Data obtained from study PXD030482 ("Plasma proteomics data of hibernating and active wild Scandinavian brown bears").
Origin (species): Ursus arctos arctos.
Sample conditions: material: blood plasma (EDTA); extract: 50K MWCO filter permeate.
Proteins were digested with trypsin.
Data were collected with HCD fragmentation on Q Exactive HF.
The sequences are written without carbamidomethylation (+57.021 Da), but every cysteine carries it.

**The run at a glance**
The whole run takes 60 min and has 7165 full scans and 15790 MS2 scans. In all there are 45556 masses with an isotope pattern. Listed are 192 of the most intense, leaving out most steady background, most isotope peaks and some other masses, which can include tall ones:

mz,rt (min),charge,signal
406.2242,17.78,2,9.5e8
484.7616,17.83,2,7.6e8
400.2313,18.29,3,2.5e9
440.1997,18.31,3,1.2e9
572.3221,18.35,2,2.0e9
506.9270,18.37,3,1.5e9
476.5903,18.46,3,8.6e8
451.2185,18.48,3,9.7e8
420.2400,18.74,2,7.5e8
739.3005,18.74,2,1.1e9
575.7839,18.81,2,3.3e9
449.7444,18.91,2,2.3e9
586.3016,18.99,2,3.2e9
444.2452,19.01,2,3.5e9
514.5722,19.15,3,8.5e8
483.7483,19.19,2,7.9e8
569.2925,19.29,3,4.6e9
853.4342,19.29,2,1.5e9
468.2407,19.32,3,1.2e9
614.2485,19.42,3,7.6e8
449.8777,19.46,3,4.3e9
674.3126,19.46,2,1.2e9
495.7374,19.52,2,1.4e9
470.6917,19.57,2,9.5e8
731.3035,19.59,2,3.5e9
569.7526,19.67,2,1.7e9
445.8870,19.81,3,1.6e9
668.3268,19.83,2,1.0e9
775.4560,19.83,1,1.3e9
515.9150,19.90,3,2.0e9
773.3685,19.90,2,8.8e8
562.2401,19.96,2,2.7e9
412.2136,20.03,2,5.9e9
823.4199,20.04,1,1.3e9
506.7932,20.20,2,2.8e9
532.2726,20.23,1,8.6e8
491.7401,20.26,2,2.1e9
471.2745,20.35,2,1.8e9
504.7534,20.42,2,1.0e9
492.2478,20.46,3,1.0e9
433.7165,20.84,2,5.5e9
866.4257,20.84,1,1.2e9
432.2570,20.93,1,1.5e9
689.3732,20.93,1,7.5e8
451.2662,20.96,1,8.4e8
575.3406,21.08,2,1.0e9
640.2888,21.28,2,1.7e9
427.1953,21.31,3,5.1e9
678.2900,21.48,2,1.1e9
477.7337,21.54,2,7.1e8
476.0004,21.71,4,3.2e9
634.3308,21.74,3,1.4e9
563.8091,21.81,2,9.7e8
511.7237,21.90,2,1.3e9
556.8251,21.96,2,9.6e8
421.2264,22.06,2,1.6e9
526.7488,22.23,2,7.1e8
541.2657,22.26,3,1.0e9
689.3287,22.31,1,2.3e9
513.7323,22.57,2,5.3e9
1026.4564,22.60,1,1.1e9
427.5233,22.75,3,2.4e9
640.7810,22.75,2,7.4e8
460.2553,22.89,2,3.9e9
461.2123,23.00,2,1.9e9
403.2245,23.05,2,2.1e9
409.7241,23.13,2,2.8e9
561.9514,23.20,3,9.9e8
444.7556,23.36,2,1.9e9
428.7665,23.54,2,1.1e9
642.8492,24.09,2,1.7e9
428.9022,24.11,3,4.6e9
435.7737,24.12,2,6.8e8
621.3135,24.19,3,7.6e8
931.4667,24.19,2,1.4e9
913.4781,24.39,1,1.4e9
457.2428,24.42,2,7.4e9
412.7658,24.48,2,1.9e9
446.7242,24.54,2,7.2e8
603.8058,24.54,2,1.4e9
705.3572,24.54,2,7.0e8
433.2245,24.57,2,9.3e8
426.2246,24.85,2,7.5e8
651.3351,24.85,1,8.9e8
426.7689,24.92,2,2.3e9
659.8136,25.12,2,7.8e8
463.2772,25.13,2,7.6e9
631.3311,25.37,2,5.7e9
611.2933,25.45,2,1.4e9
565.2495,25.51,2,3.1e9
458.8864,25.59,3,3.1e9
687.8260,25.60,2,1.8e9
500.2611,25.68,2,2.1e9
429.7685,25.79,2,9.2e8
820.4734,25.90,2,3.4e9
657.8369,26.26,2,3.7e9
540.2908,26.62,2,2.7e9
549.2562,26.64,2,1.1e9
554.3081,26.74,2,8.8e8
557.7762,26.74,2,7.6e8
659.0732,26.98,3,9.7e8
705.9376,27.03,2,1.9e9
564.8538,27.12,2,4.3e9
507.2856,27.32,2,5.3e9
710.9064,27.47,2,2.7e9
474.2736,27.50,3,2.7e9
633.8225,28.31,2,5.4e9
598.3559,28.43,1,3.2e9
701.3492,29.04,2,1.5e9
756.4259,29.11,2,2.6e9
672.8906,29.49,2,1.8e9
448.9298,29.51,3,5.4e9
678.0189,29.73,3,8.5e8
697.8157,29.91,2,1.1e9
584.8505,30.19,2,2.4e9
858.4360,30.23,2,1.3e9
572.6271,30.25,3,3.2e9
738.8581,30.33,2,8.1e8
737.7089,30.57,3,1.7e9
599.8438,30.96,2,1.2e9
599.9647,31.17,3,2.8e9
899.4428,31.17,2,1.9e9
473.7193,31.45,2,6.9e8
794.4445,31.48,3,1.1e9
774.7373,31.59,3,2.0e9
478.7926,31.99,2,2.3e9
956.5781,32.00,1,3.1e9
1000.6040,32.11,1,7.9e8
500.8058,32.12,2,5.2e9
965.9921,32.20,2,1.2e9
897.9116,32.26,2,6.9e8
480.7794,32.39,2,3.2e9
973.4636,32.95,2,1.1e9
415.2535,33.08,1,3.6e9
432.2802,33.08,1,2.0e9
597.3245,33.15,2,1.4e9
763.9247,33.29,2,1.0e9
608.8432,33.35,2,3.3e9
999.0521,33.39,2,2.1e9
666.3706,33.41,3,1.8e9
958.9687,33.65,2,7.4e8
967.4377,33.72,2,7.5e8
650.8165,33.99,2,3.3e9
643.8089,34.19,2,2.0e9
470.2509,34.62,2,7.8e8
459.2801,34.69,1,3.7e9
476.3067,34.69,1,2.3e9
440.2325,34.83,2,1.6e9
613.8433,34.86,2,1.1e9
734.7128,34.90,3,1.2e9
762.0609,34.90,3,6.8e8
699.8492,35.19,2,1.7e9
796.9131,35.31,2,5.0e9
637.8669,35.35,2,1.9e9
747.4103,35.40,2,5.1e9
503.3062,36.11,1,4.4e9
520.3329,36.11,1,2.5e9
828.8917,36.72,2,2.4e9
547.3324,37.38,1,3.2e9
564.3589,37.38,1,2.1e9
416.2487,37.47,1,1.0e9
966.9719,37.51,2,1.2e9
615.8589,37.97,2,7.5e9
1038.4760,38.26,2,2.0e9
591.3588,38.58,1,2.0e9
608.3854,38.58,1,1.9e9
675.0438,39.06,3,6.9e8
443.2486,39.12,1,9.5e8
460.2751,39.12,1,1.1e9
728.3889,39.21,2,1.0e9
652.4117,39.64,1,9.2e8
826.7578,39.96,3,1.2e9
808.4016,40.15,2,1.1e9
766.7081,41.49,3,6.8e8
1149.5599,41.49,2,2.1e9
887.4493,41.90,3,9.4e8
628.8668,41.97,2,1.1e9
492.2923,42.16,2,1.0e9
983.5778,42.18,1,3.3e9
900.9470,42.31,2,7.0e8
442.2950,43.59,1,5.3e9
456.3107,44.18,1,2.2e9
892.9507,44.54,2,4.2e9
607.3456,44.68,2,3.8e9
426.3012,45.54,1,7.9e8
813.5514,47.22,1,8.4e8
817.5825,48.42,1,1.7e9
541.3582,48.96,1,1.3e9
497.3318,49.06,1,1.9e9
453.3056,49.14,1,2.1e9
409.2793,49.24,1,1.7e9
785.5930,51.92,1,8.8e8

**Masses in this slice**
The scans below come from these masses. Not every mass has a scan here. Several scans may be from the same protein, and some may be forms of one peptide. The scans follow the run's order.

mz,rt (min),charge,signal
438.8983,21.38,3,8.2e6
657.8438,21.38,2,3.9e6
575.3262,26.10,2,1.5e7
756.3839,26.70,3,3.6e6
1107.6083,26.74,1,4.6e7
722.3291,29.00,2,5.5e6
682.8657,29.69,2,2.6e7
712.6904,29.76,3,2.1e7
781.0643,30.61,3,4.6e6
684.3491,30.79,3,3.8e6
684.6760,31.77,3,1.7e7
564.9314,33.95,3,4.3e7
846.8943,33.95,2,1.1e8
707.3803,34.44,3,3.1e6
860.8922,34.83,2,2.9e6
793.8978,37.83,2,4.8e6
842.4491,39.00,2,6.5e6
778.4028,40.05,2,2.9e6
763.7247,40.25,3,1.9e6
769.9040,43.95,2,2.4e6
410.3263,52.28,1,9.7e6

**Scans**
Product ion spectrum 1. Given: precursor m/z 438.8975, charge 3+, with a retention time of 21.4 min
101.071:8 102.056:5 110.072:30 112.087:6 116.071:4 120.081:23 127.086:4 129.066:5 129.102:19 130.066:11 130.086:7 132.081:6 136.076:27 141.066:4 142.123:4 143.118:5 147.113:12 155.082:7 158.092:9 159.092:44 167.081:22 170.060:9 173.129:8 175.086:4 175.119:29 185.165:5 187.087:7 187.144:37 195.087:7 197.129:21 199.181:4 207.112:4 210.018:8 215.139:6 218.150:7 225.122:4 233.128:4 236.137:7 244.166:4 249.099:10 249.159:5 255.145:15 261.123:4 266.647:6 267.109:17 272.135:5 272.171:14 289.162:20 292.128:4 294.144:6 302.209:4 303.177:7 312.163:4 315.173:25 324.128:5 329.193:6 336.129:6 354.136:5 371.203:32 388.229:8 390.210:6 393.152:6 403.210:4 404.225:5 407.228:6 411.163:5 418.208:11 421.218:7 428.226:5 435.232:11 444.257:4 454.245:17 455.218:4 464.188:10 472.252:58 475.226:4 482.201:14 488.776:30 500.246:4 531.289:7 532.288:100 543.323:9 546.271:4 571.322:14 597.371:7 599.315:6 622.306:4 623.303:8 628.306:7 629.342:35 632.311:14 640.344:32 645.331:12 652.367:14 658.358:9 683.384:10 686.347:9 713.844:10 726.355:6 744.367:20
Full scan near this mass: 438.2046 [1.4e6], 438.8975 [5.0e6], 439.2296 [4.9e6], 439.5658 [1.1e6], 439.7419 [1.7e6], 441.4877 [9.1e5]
Peaks accounted for: 175.119 y1 | 272.171 y2 | 435.232 y3 | 532.288 y4 | 266.647 y4²⁺ | 629.342 y5 | 315.173 y5²⁺ | 744.367 y6 | 371.203 b3 | 472.252 b4 | 571.322 b5 | 686.347 b6 | 158.092 y1-NH3 | 255.145 y2-NH3 | 418.208 y3-NH3 | 726.355 y6-H2O | 120.081 b2-NH3²⁺ | 454.245 b4-H2O | 444.257 a4 | 543.323 a5 | 112.087 Imm-R-NH3 | 136.076 Imm-Y
What it could be:
#1 RVDTVS[Formyl]PPYPR (confidence 0.90)

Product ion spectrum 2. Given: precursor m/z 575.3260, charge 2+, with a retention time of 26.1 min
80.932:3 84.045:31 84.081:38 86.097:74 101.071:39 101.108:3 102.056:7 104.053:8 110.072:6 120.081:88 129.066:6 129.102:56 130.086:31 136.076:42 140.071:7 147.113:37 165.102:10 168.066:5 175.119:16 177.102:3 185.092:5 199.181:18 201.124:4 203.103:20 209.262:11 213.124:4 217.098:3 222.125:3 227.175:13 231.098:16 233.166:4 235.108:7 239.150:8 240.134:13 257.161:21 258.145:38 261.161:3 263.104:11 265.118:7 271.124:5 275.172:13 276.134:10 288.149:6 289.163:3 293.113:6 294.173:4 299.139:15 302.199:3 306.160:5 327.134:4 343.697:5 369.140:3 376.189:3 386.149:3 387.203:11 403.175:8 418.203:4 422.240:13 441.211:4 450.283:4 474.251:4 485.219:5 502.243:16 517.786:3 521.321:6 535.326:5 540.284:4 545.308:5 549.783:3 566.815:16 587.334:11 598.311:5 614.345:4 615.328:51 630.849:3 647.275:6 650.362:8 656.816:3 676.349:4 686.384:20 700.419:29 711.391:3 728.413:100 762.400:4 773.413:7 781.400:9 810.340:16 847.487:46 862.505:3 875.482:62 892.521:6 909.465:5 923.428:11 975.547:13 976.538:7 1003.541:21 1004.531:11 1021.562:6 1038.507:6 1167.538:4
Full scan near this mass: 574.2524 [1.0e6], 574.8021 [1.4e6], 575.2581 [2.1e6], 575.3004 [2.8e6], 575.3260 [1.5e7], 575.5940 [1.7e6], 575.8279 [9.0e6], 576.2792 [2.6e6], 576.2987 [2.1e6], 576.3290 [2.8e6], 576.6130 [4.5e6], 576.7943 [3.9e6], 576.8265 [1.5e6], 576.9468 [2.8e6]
Peaks accounted for: 147.113 y1 | 275.172 y2 | 422.240 y3 | 535.326 y4 | 862.505 y7 | 288.149 b2 | 403.175 b3 | 502.243 b4 | 615.328 b5 | 728.413 b6 | 875.482 b7 | 1003.541 b8 | 129.102 y1-H2O | 130.086 y1-NH3 | 257.161 y2-H2O | 258.145 y2-NH3 | 271.124 b2-NH3 | 386.149 b3-NH3 | 485.219 b4-NH3 | 711.391 b6-NH3 | 474.251 a4 | 587.334 a5 | 700.419 a6 | 847.487 a7 | 975.547 a8 | 566.815 p-NH3²⁺ | 199.181 int IL-CO | 227.175 int IL | 233.166 int LF-CO | 261.161 int LF | 276.134 int FQ | 84.045 Imm-Q-NH3 | 84.081 Imm-K-NH3 | 86.097 Imm-L/I | 101.071 Imm-Q | 101.108 Imm-K | 104.053 Imm-M | 120.081 Imm-F
What it could be:
#1 MRDVILFQK (confidence 0.99)
Probably co-isolated: TEYYEEQMEAFKR, 3+, precursor 575.26. Ions: 175.119 y1 | 231.098 b2 | 450.283 y3 | 521.321 y4 | 650.362 y5 | 781.400 y6 | 909.465 y7 | 1038.507 y8

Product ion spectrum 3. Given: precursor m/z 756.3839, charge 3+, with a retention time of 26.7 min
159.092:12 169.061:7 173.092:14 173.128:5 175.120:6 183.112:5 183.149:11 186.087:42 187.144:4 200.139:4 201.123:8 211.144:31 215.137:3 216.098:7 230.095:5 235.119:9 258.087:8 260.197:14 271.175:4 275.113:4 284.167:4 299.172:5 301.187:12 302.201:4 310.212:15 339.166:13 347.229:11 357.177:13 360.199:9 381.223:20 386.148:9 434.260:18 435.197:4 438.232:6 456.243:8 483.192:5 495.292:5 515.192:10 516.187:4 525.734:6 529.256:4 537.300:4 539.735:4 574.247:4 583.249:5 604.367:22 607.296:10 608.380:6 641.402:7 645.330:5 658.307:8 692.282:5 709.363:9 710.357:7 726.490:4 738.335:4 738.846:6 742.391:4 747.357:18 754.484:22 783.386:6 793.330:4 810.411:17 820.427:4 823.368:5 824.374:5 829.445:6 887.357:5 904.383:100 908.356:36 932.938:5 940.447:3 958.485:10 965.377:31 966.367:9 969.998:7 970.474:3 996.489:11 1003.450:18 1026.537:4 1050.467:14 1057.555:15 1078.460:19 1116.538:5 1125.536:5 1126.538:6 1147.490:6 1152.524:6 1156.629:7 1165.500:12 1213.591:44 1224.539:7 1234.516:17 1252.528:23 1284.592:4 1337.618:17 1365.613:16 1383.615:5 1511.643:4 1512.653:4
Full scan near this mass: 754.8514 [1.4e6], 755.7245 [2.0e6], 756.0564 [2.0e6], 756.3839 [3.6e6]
Peaks accounted for: 284.167 y2 | 381.223 y3 | 709.363 y6 | 810.411 y7 | 996.489 y8 | 1125.536 y9 | 1511.643 y12 | 200.139 b2 | 271.175 b3 | 641.402 b7 | 754.484 b8 | 183.112 b2-NH3 | 726.490 a8 | 159.092 Imm-W | 1126.538 y9 M+1 | 1512.653 y12 M+1
What it could be:
#1 KAATVLGIPCQ[Deamidated]EWTAQEPHK with an M+2 precursor (confidence 0.80)

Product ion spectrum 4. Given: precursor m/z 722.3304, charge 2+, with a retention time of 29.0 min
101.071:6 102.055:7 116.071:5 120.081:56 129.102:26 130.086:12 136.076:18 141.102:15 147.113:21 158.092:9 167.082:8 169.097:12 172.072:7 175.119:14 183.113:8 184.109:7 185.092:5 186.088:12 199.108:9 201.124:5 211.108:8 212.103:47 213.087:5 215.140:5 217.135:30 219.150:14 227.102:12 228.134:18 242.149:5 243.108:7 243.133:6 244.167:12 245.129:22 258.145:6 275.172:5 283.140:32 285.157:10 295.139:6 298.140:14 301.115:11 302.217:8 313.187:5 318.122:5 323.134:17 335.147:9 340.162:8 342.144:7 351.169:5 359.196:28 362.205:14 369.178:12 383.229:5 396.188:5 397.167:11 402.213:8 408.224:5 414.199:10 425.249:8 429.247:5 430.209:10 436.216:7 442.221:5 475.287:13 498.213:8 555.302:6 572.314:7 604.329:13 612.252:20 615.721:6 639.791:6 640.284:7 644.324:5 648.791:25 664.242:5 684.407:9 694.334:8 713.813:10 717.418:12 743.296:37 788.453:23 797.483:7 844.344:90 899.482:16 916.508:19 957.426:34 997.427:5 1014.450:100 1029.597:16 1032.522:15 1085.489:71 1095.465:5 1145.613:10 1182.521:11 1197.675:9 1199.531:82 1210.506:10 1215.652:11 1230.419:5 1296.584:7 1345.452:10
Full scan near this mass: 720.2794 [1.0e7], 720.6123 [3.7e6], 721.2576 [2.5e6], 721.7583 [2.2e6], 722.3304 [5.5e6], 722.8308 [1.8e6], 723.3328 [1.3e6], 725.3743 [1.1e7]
Peaks accounted for: 175.119 y1 | 335.147 y2 | 498.213 y3 | 612.252 y4 | 743.296 y5 | 844.344 y6 | 957.426 y7 | 1014.450 y8 | 1085.489 y9 | 1199.531 y10 | 1296.584 y11 | 648.791 y11²⁺ | 245.129 b2 | 430.209 b4 | 158.092 y1-NH3 | 318.122 y2-NH3 | 997.427 y8-NH3 | 639.791 y11-H2O²⁺ | 640.284 y11-NH3²⁺ | 342.144 b3-NH3 | 217.135 a2 | 402.213 a4 | 713.813 p-NH3²⁺ | 184.109 int PN-CO | 186.088 int NA | 212.103 int PN | 215.140 int LT | 242.149 int AGL | 243.108 int NAG | 283.140 int PNA | 340.162 int PNAG | 120.081 Imm-F | 136.076 Imm-Y
What it could be:
#1 FPNAGLTMNYCR (confidence 0.99)
Probably co-isolated: LNGEIQALELSQK, 2+, precursor 721.90. Ions: 147.113 y1 | 228.134 b2 | 275.172 y2 | 285.157 b3 | 362.205 y3 | 414.199 b4 | 475.287 y4 | 604.329 y5 | 717.418 y6 | 788.453 y7 | 916.508 y8 | 1029.597 y9 | 1215.652 y11

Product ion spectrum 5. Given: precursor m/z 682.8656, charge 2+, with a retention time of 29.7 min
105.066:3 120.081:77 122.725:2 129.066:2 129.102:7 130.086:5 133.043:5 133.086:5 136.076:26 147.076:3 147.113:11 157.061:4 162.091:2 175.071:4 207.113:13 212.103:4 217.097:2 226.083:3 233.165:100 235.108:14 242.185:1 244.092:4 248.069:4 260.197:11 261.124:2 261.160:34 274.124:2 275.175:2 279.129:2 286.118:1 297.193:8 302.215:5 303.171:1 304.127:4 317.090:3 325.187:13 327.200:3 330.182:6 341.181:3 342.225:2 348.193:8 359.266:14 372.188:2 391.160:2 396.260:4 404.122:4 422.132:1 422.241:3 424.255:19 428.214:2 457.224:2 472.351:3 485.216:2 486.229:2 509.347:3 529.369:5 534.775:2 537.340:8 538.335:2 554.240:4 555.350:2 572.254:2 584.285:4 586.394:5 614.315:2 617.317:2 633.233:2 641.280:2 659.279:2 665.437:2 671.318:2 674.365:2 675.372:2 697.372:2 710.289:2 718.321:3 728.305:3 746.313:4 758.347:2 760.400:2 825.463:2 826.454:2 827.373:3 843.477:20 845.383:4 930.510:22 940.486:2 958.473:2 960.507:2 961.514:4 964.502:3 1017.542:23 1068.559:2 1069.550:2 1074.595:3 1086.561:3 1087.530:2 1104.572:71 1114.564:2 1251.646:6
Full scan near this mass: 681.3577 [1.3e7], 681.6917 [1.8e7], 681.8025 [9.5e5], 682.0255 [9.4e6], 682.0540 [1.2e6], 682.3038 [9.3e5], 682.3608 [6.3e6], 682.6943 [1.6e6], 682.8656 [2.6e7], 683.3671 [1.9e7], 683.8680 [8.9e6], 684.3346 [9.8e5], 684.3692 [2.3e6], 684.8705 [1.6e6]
Peaks accounted for: 147.113 y1 | 260.197 y2 | 359.266 y3 | 472.351 y4 | 529.369 y5 | 586.394 y6 | 342.225 y7²⁺ | 843.477 y8 | 422.241 y8²⁺ | 930.510 y9 | 1017.542 y10 | 1104.572 y11 | 1251.646 y12 | 261.160 b2 | 348.193 b3 | 129.102 y1-H2O | 130.086 y1-NH3 | 242.185 y2-H2O | 826.454 y8-NH3 | 1086.561 y11-H2O | 617.317 y12-H2O²⁺ | 330.182 b3-H2O | 1087.530 b11-H2O | 233.165 a2 | 147.076 int SS-CO | 157.061 int SS-H2O | 175.071 int SS | 207.113 int FS-CO | 212.103 int PGG | 217.097 int FS-H2O | 235.108 int FS | 248.069 int SC | 325.187 int PGGI | 327.200 int GGIV | 422.132 int SSSC | 424.255 int PGGIV | 537.340 int PGGIVL | 120.081 Imm-F | 133.043 Imm-C(cam)
What it could be:
#1 LFSSSCPGGIVLK (confidence 0.99)

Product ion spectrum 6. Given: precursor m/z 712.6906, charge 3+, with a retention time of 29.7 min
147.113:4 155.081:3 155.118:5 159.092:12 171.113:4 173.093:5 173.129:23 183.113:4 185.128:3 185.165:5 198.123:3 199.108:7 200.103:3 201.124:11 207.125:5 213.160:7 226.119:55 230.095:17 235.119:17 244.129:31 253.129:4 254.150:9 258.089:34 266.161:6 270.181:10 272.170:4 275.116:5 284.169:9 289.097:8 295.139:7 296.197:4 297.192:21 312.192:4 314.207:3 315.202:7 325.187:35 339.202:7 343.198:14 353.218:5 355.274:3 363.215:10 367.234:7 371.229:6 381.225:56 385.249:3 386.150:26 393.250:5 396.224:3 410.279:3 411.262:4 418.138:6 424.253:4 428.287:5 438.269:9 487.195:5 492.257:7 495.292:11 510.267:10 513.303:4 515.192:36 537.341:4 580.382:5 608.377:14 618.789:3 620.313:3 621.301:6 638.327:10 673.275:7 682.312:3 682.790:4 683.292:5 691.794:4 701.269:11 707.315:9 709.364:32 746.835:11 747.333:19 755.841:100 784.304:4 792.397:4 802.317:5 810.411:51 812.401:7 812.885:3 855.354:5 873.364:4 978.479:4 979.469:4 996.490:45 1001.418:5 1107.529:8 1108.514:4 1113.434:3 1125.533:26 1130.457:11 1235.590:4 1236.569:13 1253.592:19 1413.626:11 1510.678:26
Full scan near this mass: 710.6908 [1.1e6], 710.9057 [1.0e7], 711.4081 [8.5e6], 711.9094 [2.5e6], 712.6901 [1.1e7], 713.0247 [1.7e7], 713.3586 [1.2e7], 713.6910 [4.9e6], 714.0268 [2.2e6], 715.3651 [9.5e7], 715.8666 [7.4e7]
Peaks accounted for: 147.113 y1 | 284.169 y2 | 381.225 y3 | 510.267 y4 | 638.327 y5 | 709.364 y6 | 810.411 y7 | 996.490 y8 | 1125.533 y9 | 1253.592 y10 | 1413.626 y11 | 707.315 y11²⁺ | 1510.678 y12 | 755.841 y12²⁺ | 244.129 b3 | 343.198 b4 | 513.303 b6 | 266.161 y2-H2O | 363.215 y3-H2O | 492.257 y4-H2O | 620.313 y5-H2O | 621.301 y5-NH3 | 792.397 y7-H2O | 978.479 y8-H2O | 979.469 y8-NH3 | 1107.529 y9-H2O | 1108.514 y9-NH3 | 1235.590 y10-H2O | 1236.569 y10-NH3 | 618.789 y10-NH3²⁺ | 746.835 y12-H2O²⁺ | 747.333 y12-NH3²⁺ | 226.119 b3-H2O | 325.187 b4-H2O | 438.269 b5-H2O | 495.292 b6-H2O | 608.377 b7-H2O | 315.202 a4 | 155.081 int AT-H2O | 171.113 int LG | 173.093 int AT | 173.129 int TV-CO | 183.113 int TV-H2O | 185.165 int VL-CO | 200.103 int AQ | 201.124 int TV | 207.125 int PH-CO | 213.160 int VL | 230.095 int PC-CO | 235.119 int PH | 258.089 int PC | 270.181 int VLG | 289.097 int CQ | 296.197 int TVL-H2O | 314.207 int TVL | 371.229 int TVLG | 386.150 int PCQ | 418.138 int CQE | 515.192 int PCQE | 701.269 int PCQEW | 802.317 int PCQEWT | 159.092 Imm-W
What it could be:
#1 AATVLGIPCQEWTAQEPHK (confidence 0.99)

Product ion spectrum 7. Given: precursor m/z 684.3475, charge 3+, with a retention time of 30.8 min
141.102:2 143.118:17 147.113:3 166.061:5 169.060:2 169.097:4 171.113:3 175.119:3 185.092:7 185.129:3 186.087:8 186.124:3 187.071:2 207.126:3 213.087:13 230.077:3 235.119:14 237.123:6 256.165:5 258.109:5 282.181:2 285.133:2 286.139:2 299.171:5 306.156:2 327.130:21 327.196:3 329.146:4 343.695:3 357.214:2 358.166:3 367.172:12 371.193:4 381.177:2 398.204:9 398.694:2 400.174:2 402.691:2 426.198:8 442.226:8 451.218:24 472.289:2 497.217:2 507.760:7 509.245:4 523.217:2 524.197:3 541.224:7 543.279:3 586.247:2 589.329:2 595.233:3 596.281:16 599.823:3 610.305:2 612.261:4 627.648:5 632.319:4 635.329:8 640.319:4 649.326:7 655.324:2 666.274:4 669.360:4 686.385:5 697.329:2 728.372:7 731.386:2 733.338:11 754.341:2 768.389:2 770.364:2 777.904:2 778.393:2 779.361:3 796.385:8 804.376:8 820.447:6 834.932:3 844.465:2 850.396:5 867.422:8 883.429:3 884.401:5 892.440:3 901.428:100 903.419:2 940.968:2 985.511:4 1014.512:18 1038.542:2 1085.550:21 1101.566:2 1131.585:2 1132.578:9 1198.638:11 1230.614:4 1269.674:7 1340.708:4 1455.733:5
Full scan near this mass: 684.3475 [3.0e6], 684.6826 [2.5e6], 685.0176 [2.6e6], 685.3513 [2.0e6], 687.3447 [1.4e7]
Peaks accounted for: 175.119 y1 | 509.245 y4 | 596.281 y5 | 733.338 y6 | 367.172 y6²⁺ | 804.376 y7 | 402.691 y7²⁺ | 901.428 y8 | 451.218 y8²⁺ | 1014.512 y9 | 507.760 y9²⁺ | 1085.550 y10 | 543.279 y10²⁺ | 1198.638 y11 | 599.823 y11²⁺ | 1269.674 y12 | 1340.708 y13 | 777.904 y15²⁺ | 834.932 y16²⁺ | 892.440 y17²⁺ | 940.968 y18²⁺ | 627.648 y18³⁺ | 171.113 b2 | 358.166 y6-H2O²⁺ | 884.401 y8-NH3 | 143.118 a2 | 141.102 int PA-CO | 169.097 int PA | 185.092 int PD-CO | 185.129 int AL | 187.071 int DA | 213.087 int PD | 230.077 int DN | 256.165 int AAL | 258.109 int DAA | 282.181 int ALP | 286.139 int VDA | 306.156 int PAH | 327.130 int PDN | 329.146 int DNV | 371.193 int DAAL | 426.198 int PDNV | 541.224 int PDNVD | 612.261 int PDNVDA
What it could be:
#1 GIPDNVDAALALPAHSYNGR (confidence 0.99)
Probably co-isolated: GQLLPALKEEQLVCPVTR, 3+, precursor 684.38. Ions: 186.087 b2 | 299.171 b3 | 472.289 y4 | 632.319 y5 | 731.386 y6 | 1101.566 y9 | 1230.614 y10

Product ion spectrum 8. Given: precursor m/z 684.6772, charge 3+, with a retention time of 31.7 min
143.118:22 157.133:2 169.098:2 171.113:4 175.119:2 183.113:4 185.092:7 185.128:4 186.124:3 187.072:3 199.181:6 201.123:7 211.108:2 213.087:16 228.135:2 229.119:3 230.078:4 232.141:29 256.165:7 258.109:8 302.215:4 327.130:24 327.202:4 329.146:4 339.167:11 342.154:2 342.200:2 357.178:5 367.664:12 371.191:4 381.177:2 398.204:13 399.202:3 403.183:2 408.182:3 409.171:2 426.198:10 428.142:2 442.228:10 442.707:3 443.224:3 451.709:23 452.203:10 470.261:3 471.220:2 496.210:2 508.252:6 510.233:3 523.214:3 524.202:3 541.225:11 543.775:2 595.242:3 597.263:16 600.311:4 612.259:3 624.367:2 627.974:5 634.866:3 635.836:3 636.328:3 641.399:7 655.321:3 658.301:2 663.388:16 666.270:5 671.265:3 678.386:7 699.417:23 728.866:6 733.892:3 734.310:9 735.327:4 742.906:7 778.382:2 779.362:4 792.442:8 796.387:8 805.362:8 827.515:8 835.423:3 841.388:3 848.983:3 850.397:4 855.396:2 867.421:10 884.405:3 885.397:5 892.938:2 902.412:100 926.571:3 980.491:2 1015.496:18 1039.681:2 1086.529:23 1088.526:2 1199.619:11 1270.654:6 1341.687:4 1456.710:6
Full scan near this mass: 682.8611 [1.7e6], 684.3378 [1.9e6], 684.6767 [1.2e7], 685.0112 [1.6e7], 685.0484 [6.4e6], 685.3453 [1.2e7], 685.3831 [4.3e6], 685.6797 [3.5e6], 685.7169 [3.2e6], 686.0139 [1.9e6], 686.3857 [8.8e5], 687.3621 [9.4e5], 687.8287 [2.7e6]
Compared with scan 7, this peptide measures about 0.99 Da heavier. Recurring here: scan 7's b2 and y1. Moved by the same mass, divided by the ion's charge: scan 7's y4 to 510.233, y5 to 597.263, y6²⁺ to 367.664, y7 to 805.362, y7²⁺ to 403.183.
Peaks accounted for: 175.119 y1 | 232.141 y2 | 510.233 y4 | 597.263 y5 | 367.664 y6²⁺ | 805.362 y7 | 403.183 y7²⁺ | 902.412 y8 | 451.709 y8²⁺ | 1015.496 y9 | 508.252 y9²⁺ | 1086.529 y10 | 543.775 y10²⁺ | 1199.619 y11 | 600.311 y11²⁺ | 1270.654 y12 | 635.836 y12²⁺ | 1341.687 y13 | 1456.710 y14 | 728.866 y14²⁺ | 835.423 y16²⁺ | 892.938 y17²⁺ | 627.974 y18³⁺ | 171.113 b2 | 884.405 y8-H2O | 442.707 y8-H2O²⁺ | 143.118 a2 | 157.133 int AL-CO | 169.098 int PA | 185.092 int PD-CO | 185.128 int AL | 187.072 int DA | 213.087 int PD | 230.078 int DN | 256.165 int AAL | 258.109 int DAA | 327.130 int PDN | 327.202 int AALA | 329.146 int DNV | 357.178 int VDAA | 371.191 int DAAL | 426.198 int PDNV | 541.225 int PDNVD | 612.259 int PDNVDA
What it could be:
#1 GIPDNVDAALALPAHSYN[Deamidated]GR (confidence 0.98)

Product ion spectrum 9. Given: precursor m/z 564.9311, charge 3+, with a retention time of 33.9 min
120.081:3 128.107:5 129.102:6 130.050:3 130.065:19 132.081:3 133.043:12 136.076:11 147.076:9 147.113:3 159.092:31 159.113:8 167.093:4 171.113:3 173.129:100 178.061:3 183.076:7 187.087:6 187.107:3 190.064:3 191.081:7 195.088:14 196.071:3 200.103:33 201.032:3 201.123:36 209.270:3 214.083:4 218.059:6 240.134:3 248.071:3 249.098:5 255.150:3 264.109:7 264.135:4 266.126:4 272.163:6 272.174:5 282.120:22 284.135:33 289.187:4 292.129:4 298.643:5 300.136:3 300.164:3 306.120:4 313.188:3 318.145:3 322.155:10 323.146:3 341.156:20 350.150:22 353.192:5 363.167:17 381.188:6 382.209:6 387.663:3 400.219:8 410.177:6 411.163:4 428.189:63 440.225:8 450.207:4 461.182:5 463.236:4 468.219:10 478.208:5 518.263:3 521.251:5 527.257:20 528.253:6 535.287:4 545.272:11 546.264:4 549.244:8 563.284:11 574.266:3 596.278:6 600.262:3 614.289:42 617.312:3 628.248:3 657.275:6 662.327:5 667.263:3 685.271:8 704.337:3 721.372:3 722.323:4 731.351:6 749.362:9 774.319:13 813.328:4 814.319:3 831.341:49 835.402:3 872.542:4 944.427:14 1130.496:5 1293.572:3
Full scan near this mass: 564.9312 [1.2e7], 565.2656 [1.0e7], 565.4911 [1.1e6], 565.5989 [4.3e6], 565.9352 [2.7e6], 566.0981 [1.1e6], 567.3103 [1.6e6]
Peaks accounted for: 147.076 y1 | 284.135 y2 | 341.156 y3 | 428.189 y4 | 527.257 y5 | 264.135 y5²⁺ | 614.289 y6 | 774.319 y7 | 387.663 y7²⁺ | 831.341 y8 | 944.427 y9 | 1130.496 y10 | 1293.572 y11 | 201.123 b2 | 272.163 b3 | 400.219 b4 | 563.284 b5 | 749.362 b6 | 130.050 y1-NH3 | 266.126 y2-H2O | 323.146 y3-H2O | 410.177 y4-H2O | 411.163 y4-NH3 | 596.278 y6-H2O | 298.643 y6-H2O²⁺ | 813.328 y8-H2O | 814.319 y8-NH3 | 382.209 b4-H2O | 545.272 b5-H2O | 731.351 b6-H2O | 173.129 a2 | 535.287 a5 | 721.372 a6 | 159.113 int SV-CO | 167.093 int GH-CO | 171.113 int LG | 187.107 int SV | 190.064 int GC-CO | 195.088 int GH | 200.103 int AQ | 218.059 int GC | 248.071 int CS | 264.109 int SGH-H2O | 282.120 int SGH | 292.129 int QY | 313.188 int IAQ | 322.155 int YW-CO | 350.150 int YW | 363.167 int AQY | 381.188 int VSGH | 463.236 int YWL | 478.208 int QYW | 549.244 int AQYW | 133.043 Imm-C(cam) | 136.076 Imm-Y | 159.092 Imm-W
What it could be:
#1 SIAQYWLGCSVSGHQ (confidence 0.99)

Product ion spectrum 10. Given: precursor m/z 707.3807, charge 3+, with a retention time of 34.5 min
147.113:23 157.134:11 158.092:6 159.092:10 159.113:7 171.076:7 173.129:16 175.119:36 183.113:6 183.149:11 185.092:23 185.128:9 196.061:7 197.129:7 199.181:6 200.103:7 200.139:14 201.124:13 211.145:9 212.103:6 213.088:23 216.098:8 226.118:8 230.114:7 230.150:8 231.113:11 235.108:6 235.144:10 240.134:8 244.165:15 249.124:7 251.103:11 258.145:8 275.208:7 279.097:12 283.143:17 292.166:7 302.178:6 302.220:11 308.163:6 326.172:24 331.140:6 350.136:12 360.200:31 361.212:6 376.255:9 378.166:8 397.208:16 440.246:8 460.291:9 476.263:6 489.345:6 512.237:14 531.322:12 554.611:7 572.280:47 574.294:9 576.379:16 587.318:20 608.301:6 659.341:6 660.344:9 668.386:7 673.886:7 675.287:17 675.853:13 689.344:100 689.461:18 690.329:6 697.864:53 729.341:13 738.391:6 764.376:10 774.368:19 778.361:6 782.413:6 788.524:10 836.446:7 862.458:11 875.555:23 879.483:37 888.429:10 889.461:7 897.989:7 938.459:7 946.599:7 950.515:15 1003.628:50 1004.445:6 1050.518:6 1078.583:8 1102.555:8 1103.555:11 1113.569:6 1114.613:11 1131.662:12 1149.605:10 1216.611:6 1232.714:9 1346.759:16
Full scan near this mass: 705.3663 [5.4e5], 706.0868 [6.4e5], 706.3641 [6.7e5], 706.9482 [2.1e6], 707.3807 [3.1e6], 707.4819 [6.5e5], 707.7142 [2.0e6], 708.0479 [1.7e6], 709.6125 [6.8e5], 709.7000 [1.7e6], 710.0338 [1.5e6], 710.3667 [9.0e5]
Peaks accounted for: 147.113 y1 | 275.208 y2 | 376.255 y3 | 489.345 y4 | 576.379 y5 | 689.461 y6 | 788.524 y7 | 875.555 y8 | 946.599 y9 | 1003.628 y10 | 1131.662 y11 | 1232.714 y12 | 1346.759 y13 | 673.886 y13²⁺ | 862.458 y16²⁺ | 897.989 y17²⁺ | 213.088 b2 | 326.172 b3 | 397.208 b4 | 512.237 b5 | 675.287 b6 | 774.368 b7 | 889.461 y17-NH3²⁺ | 308.163 b3-H2O | 185.092 a2 | 216.098 int GAS | 240.134 int ASV-H2O | 258.145 int ASV | 350.136 int ADY | 378.166 int DYV | 659.341 int PLADYV
What it could be:
#1 DPLADYVNTQGASVLSLTKK (confidence 0.99)

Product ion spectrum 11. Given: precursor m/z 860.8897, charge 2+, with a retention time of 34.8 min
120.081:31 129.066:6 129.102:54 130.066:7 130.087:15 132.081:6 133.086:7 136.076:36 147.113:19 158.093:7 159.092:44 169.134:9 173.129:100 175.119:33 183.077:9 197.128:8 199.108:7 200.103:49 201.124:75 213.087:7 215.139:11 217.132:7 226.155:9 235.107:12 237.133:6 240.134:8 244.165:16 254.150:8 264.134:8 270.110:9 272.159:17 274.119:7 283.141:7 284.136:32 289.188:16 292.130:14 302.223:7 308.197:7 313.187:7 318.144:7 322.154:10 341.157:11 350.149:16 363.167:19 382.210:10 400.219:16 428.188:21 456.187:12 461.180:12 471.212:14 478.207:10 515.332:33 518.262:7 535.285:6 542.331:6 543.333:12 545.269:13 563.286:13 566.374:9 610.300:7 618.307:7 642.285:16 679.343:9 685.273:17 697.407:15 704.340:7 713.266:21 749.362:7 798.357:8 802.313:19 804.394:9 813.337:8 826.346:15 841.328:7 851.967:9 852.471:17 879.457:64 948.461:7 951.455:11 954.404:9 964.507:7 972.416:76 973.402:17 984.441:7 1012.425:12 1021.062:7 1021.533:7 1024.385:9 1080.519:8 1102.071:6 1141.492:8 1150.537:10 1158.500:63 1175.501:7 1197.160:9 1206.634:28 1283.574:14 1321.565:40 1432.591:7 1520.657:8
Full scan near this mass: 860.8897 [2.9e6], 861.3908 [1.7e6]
Against scan 9, the neutral mass is about 27.99 Da heavier. Shared peaks include scan 9's b2, b3, b4, b5, b6, y2, y3 and y4. Moved by the same mass: that scan's y6 to 642.285, y7 to 802.313, y9 to 972.416, y10 to 1158.500, y11 to 1321.565.
Peaks accounted for: 284.136 y2 | 341.157 y3 | 428.188 y4 | 642.285 y6 | 802.313 y7 | 972.416 y9 | 1158.500 y10 | 1321.565 y11 | 1520.657 y13 | 201.124 b2 | 272.159 b3 | 400.219 b4 | 563.286 b5 | 749.362 b6 | 129.066 y1-H2O | 841.328 y8-H2O | 954.404 y9-H2O | 1432.591 y12-NH3 | 254.150 b3-H2O | 382.210 b4-H2O | 545.269 b5-H2O | 173.129 a2 | 244.165 a3 | 535.285 a5 | 200.103 int AQ | 264.134 int QY-CO | 292.130 int QY | 313.187 int IAQ | 322.154 int YW-CO | 350.149 int YW | 363.167 int AQY | 478.207 int QYW | 136.076 Imm-Y | 159.092 Imm-W
What it could be:
#1 SIAQYWLGCS[Formyl]VSGHQ (confidence 0.55)
#2 SIAQYWLGCSVS[Formyl]GHQ (confidence 0.30)
The peaks do not settle the modification site.

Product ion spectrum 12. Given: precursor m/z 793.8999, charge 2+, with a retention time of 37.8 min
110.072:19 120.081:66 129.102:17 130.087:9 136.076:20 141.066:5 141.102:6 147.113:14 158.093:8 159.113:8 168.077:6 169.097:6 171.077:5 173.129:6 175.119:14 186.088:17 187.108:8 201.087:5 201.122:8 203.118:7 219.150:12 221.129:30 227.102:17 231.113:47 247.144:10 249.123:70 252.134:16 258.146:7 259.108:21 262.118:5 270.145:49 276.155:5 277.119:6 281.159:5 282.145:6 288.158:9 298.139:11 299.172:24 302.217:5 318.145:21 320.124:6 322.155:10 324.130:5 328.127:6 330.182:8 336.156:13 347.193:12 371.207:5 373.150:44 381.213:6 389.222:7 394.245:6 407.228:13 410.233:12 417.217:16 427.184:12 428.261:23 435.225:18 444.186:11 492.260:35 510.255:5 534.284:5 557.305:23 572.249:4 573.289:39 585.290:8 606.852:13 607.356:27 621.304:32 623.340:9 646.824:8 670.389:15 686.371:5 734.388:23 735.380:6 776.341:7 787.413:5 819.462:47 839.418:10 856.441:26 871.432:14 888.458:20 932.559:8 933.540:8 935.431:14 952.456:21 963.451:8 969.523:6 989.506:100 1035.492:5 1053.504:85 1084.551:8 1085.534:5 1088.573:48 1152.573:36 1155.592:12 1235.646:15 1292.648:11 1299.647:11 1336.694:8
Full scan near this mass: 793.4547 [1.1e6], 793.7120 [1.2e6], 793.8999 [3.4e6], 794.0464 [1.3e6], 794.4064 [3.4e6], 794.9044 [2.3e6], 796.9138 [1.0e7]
Peaks accounted for: 175.119 y1 | 322.155 y2 | 492.260 y4 | 621.304 y5 | 734.388 y6 | 952.456 y7 | 1053.504 y8 | 1299.647 y10 | 187.108 b2 | 288.158 b3 | 435.225 b4 | 158.093 y1-NH3 | 428.261 y4-CH4SO | 557.305 y5-CH4SO | 670.389 y6-CH4SO | 888.458 y7-CH4SO | 935.431 y7-NH3 | 989.506 y8-CH4SO | 1035.492 y8-H2O | 1088.573 y9-CH4SO | 1235.646 y10-CH4SO | 1336.694 y11-CH4SO | 169.097 b2-H2O | 270.145 b3-H2O | 417.217 b4-H2O | 159.113 a2 | 407.228 a4 | 318.145 int STF-H2O | 336.156 int STF | 120.081 Imm-F
What it could be:
#1 VSTFVTW[Dioxidation]IEGIM[Oxidation]R (confidence 0.90)

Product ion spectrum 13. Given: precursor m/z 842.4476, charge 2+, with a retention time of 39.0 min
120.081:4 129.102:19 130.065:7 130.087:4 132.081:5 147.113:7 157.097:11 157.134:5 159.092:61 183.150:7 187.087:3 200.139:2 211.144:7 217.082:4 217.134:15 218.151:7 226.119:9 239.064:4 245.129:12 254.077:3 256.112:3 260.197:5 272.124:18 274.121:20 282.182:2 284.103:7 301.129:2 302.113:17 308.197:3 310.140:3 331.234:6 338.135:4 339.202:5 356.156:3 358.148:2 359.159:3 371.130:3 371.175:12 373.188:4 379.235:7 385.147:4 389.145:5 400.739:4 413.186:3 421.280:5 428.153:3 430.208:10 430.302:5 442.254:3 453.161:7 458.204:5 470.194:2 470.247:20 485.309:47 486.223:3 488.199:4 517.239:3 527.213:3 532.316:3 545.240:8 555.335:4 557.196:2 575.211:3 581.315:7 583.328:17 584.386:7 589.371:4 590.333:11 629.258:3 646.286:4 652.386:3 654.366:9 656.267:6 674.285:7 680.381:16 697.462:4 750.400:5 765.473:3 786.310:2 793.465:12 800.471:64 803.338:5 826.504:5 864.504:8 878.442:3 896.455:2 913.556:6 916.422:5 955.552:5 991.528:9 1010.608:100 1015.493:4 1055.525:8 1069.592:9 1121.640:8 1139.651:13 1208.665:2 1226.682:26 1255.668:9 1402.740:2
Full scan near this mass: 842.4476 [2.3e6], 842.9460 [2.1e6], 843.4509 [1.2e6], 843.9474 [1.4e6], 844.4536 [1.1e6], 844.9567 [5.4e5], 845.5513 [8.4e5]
Peaks accounted for: 147.113 y1 | 218.151 y2 | 331.234 y3 | 430.302 y4 | 590.333 y5 | 800.471 y7 | 400.739 y7²⁺ | 913.556 y8 | 1010.608 y9 | 1139.651 y10 | 1226.682 y11 | 157.097 b2 | 272.124 b3 | 458.204 b4 | 545.240 b5 | 674.285 b6 | 130.087 y1-NH3 | 200.139 y2-H2O | 1121.640 y10-H2O | 1208.665 y11-H2O | 656.267 b6-H2O | 129.102 a2 | 430.208 a4 | 517.239 a5 | 646.286 a6 | 183.150 int PL-CO | 211.144 int PL | 217.082 int SE | 274.121 int WS | 302.113 int DW | 308.197 int PLP | 371.175 int PLC | 389.145 int DWS | 421.280 int PLPL | 470.247 int PLCV | 581.315 int PLPLC | 583.328 int PLCVI | 654.366 int PLCVIA | 680.381 int PLPLCV | 159.092 Imm-W
What it could be:
#1 GVDWSEPLPLCVIAK (confidence 0.90)

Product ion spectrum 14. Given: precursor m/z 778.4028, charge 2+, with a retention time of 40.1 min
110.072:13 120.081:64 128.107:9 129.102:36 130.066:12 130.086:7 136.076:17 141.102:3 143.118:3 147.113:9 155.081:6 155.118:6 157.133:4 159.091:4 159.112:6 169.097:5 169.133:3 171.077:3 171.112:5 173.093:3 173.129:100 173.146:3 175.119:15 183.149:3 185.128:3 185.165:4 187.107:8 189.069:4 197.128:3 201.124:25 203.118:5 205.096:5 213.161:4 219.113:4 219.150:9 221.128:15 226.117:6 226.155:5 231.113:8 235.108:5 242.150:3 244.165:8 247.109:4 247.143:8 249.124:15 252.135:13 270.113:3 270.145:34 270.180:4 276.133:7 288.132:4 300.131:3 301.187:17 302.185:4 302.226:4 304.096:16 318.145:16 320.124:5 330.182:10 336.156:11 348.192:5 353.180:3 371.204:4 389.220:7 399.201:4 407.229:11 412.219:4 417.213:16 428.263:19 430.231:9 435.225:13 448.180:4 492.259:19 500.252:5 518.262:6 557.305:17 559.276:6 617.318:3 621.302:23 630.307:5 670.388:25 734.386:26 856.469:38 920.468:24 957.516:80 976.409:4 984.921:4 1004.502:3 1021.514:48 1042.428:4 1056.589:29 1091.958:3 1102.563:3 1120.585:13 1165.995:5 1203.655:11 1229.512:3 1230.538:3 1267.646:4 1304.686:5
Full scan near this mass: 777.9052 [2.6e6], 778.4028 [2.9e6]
Peaks accounted for: 175.119 y1 | 492.259 y4 | 621.302 y5 | 734.386 y6 | 920.468 y7 | 1021.514 y8 | 1267.646 y10 | 187.107 b2 | 435.225 b4 | 428.263 y4-CH4SO | 557.305 y5-CH4SO | 670.388 y6-CH4SO | 856.469 y7-CH4SO | 957.516 y8-CH4SO | 1056.589 y9-CH4SO | 1203.655 y10-CH4SO | 169.097 b2-H2O | 270.145 b3-H2O | 417.213 b4-H2O | 1102.563 b10-H2O | 159.112 a2 | 407.229 a4 | 318.145 int STF-H2O | 330.182 int TFV-H2O | 336.156 int STF | 348.192 int TFV | 120.081 Imm-F | 159.091 Imm-W
What it could be:
#1 VSTFVTWIEGIM[Oxidation]R with an M+1 precursor (confidence 0.99)

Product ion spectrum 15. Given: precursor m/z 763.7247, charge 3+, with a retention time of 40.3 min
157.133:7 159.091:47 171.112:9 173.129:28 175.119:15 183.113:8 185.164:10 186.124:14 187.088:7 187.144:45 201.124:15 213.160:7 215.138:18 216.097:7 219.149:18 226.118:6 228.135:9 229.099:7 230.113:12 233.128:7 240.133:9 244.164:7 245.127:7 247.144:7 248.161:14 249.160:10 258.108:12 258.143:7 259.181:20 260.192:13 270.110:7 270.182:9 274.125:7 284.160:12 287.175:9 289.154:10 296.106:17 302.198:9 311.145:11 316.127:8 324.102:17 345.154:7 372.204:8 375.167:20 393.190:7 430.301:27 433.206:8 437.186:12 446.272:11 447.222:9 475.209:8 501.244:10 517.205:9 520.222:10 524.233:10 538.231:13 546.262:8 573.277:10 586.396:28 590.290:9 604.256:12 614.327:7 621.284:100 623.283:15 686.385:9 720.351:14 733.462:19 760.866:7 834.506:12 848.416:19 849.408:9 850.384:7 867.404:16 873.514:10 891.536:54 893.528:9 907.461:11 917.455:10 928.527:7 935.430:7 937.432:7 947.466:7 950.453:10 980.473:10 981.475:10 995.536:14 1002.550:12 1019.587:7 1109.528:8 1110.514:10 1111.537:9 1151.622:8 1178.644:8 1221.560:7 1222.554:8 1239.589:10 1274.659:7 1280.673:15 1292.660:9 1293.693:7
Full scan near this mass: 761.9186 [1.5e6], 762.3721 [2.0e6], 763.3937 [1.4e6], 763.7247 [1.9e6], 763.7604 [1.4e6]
Peaks accounted for: 260.192 y2 | 187.144 y3²⁺ | 430.301 y4 | 586.396 y6 | 733.462 y7 | 834.506 y8 | 891.536 y9 | 446.272 y9²⁺ | 1019.587 y10 | 1292.660 y13 | 215.138 b2 | 375.167 b3 | 538.231 b4 | 873.514 y9-H2O | 1002.550 y10-NH3 | 1274.659 y13-H2O | 520.222 b4-H2O | 270.182 int VGL | 345.154 int TGW | 437.186 int LCY | 159.091 Imm-W
What it could be:
#1 TLCYITGWGDTQGTFGVGLLK with an M+2 precursor (confidence 0.99)

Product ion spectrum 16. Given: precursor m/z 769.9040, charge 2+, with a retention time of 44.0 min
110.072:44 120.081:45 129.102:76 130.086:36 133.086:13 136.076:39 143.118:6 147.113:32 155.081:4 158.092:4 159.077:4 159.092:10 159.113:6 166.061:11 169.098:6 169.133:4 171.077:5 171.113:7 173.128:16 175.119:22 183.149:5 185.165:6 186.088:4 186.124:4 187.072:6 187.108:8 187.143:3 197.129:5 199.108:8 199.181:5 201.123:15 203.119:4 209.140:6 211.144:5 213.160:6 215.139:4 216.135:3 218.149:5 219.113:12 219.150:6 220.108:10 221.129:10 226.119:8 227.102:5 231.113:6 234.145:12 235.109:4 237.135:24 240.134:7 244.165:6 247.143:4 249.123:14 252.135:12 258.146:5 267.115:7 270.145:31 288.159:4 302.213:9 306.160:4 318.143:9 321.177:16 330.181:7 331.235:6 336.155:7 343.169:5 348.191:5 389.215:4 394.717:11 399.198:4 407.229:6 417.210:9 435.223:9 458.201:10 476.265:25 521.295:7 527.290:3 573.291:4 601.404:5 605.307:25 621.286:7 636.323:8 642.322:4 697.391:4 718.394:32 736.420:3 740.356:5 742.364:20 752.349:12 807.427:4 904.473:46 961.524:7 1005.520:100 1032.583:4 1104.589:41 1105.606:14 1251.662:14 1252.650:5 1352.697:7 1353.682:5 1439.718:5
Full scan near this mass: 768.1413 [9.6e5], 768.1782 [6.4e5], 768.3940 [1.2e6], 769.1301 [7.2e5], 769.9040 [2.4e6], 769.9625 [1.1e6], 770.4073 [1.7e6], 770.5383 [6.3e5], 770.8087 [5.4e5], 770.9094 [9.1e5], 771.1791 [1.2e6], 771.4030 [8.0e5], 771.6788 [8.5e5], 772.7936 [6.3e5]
Against scan 12, the neutral mass is about 47.99 Da lighter. Recurring here: scan 12's b2, b3, b4 and y1. Moved by the same mass: that scan's y7 to 904.473, y8 to 1005.520, y10 to 1251.662.
Peaks accounted for: 175.119 y1 | 306.160 y2 | 476.265 y4 | 605.307 y5 | 718.394 y6 | 904.473 y7 | 1005.520 y8 | 1104.589 y9 | 1251.662 y10 | 1352.697 y11 | 1439.718 y12 | 187.108 b2 | 288.159 b3 | 435.223 b4 | 158.092 y1-NH3 | 169.098 b2-H2O | 270.145 b3-H2O | 417.210 b4-H2O | 159.113 a2 | 407.229 a4 | 318.143 int STF-H2O | 330.181 int TFV-H2O | 336.155 int STF | 348.191 int TFV | 120.081 Imm-F | 159.092 Imm-W
What it could be:
#1 VSTFVTWIEGIMR (confidence 0.99)

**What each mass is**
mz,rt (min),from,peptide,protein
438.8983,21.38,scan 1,RVDTVS[Formyl]PPYPR,VTN
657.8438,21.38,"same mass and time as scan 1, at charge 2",RVDTVS[Formyl]PPYPR,VTN
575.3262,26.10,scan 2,MRDVILFQK,PLG
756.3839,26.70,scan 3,KAATVLGIPCQ[Deamidated]EWTAQEPHK with an M+2 precursor (uncertain),"PLG, if the peptide is right"
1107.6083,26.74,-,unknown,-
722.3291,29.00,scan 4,FPNAGLTMNYCR,PLG
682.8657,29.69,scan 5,LFSSSCPGGIVLK,APOM
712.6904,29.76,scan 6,AATVLGIPCQEWTAQEPHK,PLG
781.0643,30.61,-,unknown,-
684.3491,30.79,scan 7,GIPDNVDAALALPAHSYNGR,VTN
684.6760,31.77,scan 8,GIPDNVDAALALPAHSYN[Deamidated]GR,VTN
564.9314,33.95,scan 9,SIAQYWLGCSVSGHQ,VTN
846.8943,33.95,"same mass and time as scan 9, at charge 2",SIAQYWLGCSVSGHQ,VTN
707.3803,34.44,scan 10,DPLADYVNTQGASVLSLTKK,PLG
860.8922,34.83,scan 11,SIAQYWLGCS[Formyl]VSGHQ (site uncertain),VTN
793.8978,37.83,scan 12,VSTFVTW[Dioxidation]IEGIM[Oxidation]R,PLG
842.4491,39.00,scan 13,GVDWSEPLPLCVIAK,Complement component 4 binding protein alpha (A0A452S6A7)
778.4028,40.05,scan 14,VSTFVTWIEGIM[Oxidation]R with an M+1 precursor,PLG
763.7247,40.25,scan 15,TLCYITGWGDTQGTFGVGLLK with an M+2 precursor,PLG
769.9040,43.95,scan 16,VSTFVTWIEGIMR,PLG
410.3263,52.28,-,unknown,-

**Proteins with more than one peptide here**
- Scans 1, 7, 8, 9 and 11: 3 peptides of Vitronectin (VTN, A0A384CFD0, Ursus maritimus). These scans cover residues 241-260 and 445-470 of its 470 residues.
- Scans 2, 4, 6, 10, 12, 14, 15 and 16: 6 peptides of Plasminogen (PLG, A0A452U5Q3, Ursus maritimus). These scans cover residues 20-39, 88-96, 418-429, 496-514, 699-719 and 798-810 of its 812 residues. Scan 3 may belong here too.